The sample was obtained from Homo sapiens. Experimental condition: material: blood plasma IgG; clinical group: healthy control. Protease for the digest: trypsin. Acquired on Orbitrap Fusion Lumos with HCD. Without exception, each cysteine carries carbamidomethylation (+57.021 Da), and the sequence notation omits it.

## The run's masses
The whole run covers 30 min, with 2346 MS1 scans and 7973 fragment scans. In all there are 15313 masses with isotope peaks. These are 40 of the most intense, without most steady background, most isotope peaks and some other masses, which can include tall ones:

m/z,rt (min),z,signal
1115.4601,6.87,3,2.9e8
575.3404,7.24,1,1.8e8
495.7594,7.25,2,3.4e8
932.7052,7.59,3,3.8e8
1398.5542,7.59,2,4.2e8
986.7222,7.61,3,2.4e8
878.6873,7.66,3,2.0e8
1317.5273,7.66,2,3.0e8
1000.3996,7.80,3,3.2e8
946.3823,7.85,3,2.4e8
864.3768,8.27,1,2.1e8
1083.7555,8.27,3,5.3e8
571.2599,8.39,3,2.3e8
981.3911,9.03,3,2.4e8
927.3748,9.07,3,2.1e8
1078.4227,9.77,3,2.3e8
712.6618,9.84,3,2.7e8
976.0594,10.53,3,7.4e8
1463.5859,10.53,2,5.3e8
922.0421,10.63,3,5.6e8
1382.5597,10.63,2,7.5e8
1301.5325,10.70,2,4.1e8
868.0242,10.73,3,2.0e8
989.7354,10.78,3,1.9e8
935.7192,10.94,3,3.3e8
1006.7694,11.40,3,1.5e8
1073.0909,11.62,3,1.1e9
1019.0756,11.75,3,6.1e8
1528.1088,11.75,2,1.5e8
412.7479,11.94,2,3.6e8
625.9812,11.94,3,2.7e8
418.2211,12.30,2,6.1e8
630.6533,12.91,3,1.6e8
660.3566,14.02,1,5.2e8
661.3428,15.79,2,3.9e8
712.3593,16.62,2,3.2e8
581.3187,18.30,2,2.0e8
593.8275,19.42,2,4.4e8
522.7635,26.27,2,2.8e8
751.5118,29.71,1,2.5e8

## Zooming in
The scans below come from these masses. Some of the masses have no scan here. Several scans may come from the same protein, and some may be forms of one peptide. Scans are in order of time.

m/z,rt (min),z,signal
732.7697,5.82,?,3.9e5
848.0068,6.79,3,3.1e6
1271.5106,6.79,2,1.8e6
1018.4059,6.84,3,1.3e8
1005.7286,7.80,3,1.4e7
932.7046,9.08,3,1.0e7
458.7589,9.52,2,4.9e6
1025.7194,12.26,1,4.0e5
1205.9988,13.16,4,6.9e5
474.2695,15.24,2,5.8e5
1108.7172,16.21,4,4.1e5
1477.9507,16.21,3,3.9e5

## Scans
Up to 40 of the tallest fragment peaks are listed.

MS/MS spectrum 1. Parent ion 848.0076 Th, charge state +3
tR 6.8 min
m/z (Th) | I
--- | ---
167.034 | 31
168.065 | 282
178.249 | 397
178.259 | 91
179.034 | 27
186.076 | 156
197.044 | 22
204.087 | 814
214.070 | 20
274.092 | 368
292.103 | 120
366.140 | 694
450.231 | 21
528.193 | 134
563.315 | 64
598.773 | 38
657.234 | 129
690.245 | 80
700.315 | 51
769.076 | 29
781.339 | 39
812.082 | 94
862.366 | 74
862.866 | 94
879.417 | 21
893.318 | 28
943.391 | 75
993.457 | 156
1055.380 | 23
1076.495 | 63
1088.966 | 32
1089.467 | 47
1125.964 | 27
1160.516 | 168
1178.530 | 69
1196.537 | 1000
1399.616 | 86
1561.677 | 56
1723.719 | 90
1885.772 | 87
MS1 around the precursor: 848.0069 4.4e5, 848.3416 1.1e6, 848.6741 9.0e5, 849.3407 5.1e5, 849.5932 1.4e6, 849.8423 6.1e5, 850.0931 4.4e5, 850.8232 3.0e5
Top candidate: N[+1548.5448]NSDISSTR (90%)
Ions assigned:
m/z 168.065: ox HexNAc-2H2O
m/z 186.076: ox HexNAc-H2O
m/z 204.087: ox HexNAc
m/z 274.092: ox NeuAc-H2O
m/z 292.103: ox NeuAc
m/z 366.140: ox HexHexNAc
m/z 450.231: y4
m/z 528.193: ox Hex2HexNAc
m/z 563.315: y5
m/z 598.773: Y1^2
m/z 657.234: ox HexHexNAcNeuAc
m/z 700.315: Y2^2
m/z 781.339: Y3^2
m/z 862.366: Y4^2
m/z 862.866: Y4^2 M+1
m/z 879.417: y8
m/z 943.391: Y5^2
m/z 993.457: Y0
m/z 1196.537: Y1
m/z 1399.616: Y2
m/z 1561.677: Y3
m/z 1723.719: Y4
m/z 1885.772: Y5

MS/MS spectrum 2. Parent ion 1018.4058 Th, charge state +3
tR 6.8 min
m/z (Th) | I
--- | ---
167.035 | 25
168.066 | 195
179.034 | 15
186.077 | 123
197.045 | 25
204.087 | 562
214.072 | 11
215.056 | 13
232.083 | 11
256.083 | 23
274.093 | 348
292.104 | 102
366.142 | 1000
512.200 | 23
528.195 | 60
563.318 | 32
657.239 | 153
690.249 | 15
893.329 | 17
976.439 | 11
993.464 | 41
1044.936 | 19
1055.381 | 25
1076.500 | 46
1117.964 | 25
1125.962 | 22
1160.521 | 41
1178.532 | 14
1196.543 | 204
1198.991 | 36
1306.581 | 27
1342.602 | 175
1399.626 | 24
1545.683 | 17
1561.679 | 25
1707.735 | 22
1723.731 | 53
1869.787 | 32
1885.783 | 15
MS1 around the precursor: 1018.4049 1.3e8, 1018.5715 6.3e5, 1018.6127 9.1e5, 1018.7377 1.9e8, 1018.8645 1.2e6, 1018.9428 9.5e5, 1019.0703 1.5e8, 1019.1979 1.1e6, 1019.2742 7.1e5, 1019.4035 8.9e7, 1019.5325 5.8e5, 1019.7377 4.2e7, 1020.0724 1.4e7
Top candidate: no reliable match

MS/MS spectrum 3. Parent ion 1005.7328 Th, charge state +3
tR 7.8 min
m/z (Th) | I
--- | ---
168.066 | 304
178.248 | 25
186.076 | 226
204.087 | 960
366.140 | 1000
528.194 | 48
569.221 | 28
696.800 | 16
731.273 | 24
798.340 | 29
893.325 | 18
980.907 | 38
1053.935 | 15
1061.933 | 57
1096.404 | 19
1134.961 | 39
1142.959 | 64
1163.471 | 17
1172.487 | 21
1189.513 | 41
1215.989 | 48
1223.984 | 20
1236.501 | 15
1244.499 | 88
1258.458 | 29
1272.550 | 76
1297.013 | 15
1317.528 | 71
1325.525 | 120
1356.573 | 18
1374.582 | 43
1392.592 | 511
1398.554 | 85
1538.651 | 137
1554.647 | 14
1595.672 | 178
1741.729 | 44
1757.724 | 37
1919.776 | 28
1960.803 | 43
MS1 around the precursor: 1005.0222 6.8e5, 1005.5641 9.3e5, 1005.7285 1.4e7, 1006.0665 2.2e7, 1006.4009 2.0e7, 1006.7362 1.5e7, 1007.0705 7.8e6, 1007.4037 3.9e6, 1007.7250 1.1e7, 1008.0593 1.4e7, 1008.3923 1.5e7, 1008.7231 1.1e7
Top candidate: unassigned

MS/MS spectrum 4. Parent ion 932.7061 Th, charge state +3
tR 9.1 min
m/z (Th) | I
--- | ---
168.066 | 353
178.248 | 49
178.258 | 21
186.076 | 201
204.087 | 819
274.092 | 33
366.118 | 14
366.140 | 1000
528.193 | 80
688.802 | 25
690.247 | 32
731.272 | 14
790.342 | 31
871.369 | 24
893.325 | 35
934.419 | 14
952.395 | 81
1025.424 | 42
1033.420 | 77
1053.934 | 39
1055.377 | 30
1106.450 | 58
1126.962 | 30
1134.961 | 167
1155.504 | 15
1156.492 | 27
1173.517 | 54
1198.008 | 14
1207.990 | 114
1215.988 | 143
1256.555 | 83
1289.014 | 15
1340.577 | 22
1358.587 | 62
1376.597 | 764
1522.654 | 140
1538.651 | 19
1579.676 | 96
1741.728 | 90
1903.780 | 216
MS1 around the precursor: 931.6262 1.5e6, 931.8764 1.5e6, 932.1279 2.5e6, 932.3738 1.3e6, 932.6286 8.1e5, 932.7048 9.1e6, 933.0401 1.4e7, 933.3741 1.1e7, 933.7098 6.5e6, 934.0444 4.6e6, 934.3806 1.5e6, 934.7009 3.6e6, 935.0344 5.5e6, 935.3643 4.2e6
Top candidate: no confident match

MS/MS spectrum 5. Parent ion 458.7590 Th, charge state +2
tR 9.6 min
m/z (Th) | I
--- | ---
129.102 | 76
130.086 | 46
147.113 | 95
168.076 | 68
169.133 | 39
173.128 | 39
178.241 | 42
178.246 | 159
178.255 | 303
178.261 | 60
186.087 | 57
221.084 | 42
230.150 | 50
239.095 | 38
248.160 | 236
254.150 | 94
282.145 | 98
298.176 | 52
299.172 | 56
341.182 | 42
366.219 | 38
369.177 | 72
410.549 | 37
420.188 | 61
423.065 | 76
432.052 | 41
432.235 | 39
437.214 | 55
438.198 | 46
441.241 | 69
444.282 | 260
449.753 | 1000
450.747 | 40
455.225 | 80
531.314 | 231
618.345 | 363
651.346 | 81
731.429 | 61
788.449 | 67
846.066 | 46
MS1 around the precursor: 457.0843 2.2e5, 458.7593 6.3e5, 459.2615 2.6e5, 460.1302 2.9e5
Top candidate: QGLSSPVTK (99%)
Ions assigned:
m/z 129.102: y1-H2O
m/z 130.086: y1-NH3
m/z 147.113: y1
m/z 168.076: b2-H2O
m/z 186.087: b2
m/z 230.150: y2-H2O
m/z 248.160: y2
m/z 282.145: b3-NH3
m/z 298.176: int(PVT)
m/z 299.172: b3
m/z 366.219: y7^2
m/z 369.177: b4-NH3
m/z 444.282: y4
m/z 449.753: prec-H2O^2
m/z 455.225: b5-H2O
m/z 531.314: y5
m/z 618.345: y6
m/z 651.346: b7-H2O
m/z 731.429: y7
m/z 788.449: y8

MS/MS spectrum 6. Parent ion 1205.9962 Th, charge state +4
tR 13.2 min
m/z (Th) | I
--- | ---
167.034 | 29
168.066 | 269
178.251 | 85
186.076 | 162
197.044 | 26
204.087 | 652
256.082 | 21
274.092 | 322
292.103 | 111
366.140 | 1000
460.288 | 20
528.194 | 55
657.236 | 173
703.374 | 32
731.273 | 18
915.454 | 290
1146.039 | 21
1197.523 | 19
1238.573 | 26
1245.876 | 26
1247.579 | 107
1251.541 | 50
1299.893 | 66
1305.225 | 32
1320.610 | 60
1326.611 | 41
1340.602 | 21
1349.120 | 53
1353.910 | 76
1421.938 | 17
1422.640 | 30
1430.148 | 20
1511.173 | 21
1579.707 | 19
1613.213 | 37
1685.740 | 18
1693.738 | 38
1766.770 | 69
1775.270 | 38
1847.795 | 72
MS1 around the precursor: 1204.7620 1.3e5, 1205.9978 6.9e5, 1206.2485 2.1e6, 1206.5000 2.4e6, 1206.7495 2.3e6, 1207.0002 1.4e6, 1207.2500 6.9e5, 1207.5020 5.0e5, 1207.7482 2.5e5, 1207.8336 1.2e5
Top candidate: no reliable match

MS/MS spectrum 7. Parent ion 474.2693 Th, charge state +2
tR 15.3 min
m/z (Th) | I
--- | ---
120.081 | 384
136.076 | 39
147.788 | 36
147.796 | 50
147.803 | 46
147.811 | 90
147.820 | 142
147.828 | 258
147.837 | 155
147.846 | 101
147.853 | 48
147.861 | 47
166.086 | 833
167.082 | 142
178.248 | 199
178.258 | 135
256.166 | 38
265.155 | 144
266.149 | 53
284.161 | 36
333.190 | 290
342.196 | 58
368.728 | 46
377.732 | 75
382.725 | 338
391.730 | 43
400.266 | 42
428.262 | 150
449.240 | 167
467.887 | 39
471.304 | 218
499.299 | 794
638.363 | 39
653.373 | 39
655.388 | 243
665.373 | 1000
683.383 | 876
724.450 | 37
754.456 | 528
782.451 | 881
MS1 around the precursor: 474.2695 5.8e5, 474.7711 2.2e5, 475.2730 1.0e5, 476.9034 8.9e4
Top candidate: RTVAAPSVF (95%)
Ions assigned:
m/z 120.081: imm(F)
m/z 166.086: y1
m/z 265.155: y2
m/z 266.149: int(PSV-H2O)
m/z 284.161: int(PSV)
m/z 333.190: b7-H2O^2
m/z 342.196: b7^2
m/z 382.725: b8-H2O^2
m/z 391.730: b8^2
m/z 400.266: a4
m/z 428.262: b4
m/z 449.240: y4
m/z 471.304: a5
m/z 499.299: b5
m/z 655.388: a7
m/z 665.373: b7-H2O
m/z 683.383: b7
m/z 754.456: a8
m/z 782.451: b8

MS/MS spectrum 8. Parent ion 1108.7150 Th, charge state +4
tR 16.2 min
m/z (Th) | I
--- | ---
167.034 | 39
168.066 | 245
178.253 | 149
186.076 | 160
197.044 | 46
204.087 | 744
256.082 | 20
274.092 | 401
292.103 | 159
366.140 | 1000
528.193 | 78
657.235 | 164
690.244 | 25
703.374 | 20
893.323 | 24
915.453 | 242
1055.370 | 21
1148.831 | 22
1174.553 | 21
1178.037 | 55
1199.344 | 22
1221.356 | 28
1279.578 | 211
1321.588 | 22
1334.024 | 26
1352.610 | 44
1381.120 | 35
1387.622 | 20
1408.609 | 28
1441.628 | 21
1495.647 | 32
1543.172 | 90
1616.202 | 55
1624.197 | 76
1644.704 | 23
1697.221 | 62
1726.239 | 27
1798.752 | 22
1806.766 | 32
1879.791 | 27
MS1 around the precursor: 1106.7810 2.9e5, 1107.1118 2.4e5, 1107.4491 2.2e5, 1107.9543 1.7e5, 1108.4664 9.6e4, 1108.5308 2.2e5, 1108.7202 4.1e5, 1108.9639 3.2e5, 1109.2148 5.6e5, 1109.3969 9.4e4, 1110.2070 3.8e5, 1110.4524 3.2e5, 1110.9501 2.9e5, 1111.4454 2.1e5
Top candidate: GLTFQQNASSM[+15.9949]CVPDQDTAIR with an N-glycan of about 2077 Da, composition not settled (90%)
Ions assigned:
m/z 168.066: ox HexNAc-2H2O
m/z 186.076: ox HexNAc-H2O
m/z 204.087: ox HexNAc
m/z 366.140: ox HexHexNAc
m/z 528.193: ox Hex2HexNAc
m/z 703.374: y6
m/z 915.453: y8
m/z 1174.553: y10
m/z 1178.037: Y0^2
m/z 1279.578: Y1^2
m/z 1321.588: y11
m/z 1352.610: Y1+Fuc^2
m/z 1381.120: Y2^2
m/z 1408.609: y12
m/z 1495.647: y13
m/z 1543.172: Y4^2
m/z 1624.197: Y5^2

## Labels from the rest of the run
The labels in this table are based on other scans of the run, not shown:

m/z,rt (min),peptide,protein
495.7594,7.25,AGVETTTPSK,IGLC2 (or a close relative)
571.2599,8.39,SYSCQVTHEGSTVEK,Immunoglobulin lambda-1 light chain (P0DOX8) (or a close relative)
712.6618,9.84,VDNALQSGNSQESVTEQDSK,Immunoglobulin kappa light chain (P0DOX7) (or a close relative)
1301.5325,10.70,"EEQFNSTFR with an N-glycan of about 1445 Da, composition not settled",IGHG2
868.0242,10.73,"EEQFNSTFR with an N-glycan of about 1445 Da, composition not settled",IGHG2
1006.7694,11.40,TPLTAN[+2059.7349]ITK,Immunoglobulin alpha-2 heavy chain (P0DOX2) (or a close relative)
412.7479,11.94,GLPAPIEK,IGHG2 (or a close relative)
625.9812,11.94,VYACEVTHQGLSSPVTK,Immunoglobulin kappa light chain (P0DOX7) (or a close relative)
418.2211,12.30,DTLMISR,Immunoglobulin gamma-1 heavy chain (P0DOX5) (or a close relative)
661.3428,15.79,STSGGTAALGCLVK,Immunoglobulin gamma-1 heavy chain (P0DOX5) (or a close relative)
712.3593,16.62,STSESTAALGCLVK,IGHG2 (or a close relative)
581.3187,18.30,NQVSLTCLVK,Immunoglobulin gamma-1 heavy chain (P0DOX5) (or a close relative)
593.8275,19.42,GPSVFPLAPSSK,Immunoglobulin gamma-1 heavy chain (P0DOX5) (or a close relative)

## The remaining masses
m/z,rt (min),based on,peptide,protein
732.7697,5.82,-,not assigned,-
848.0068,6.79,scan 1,N[+1548.5448]NSDISSTR,IGHM
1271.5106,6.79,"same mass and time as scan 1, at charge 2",N[+1548.5448]NSDISSTR,IGHM
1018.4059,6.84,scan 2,not assigned,-
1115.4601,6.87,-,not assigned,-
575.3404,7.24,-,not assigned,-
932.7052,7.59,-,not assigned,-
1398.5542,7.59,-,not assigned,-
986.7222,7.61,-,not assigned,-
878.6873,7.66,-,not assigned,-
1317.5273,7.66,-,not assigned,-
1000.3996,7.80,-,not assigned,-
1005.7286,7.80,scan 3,not assigned,-
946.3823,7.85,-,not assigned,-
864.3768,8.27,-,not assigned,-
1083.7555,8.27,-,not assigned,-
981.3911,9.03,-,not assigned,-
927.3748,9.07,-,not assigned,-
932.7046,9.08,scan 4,not assigned,-
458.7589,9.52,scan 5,QGLSSPVTK,Immunoglobulin kappa light chain (P0DOX7) (or a close relative)
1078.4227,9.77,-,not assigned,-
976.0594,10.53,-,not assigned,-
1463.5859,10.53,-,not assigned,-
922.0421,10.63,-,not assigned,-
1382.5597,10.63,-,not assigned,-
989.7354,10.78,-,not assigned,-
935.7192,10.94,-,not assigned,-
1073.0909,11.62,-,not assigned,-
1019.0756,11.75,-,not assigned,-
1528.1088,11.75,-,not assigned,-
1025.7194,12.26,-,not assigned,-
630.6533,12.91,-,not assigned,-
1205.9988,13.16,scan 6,not assigned,-
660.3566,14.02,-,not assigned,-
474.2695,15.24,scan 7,RTVAAPSVF,IGKC
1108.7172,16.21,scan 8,"GLTFQQNASSM[+15.9949]CVPDQDTAIR with an N-glycan of about 2077 Da, composition not settled",IGHM (or a close relative)
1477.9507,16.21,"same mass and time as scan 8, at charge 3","GLTFQQNASSM[+15.9949]CVPDQDTAIR, glycosylated (about 2077 Da of glycan, composition uncertain)",IGHM (or a close relative)
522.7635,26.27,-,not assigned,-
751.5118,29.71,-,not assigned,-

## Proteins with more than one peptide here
- Scans 1 and 8: 2 peptides of Immunoglobulin heavy constant mu (IGHM, P01871). These scans cover residues 46-54 and 203-223 of its 474 residues. 1 of the peptides could also come from a close relative.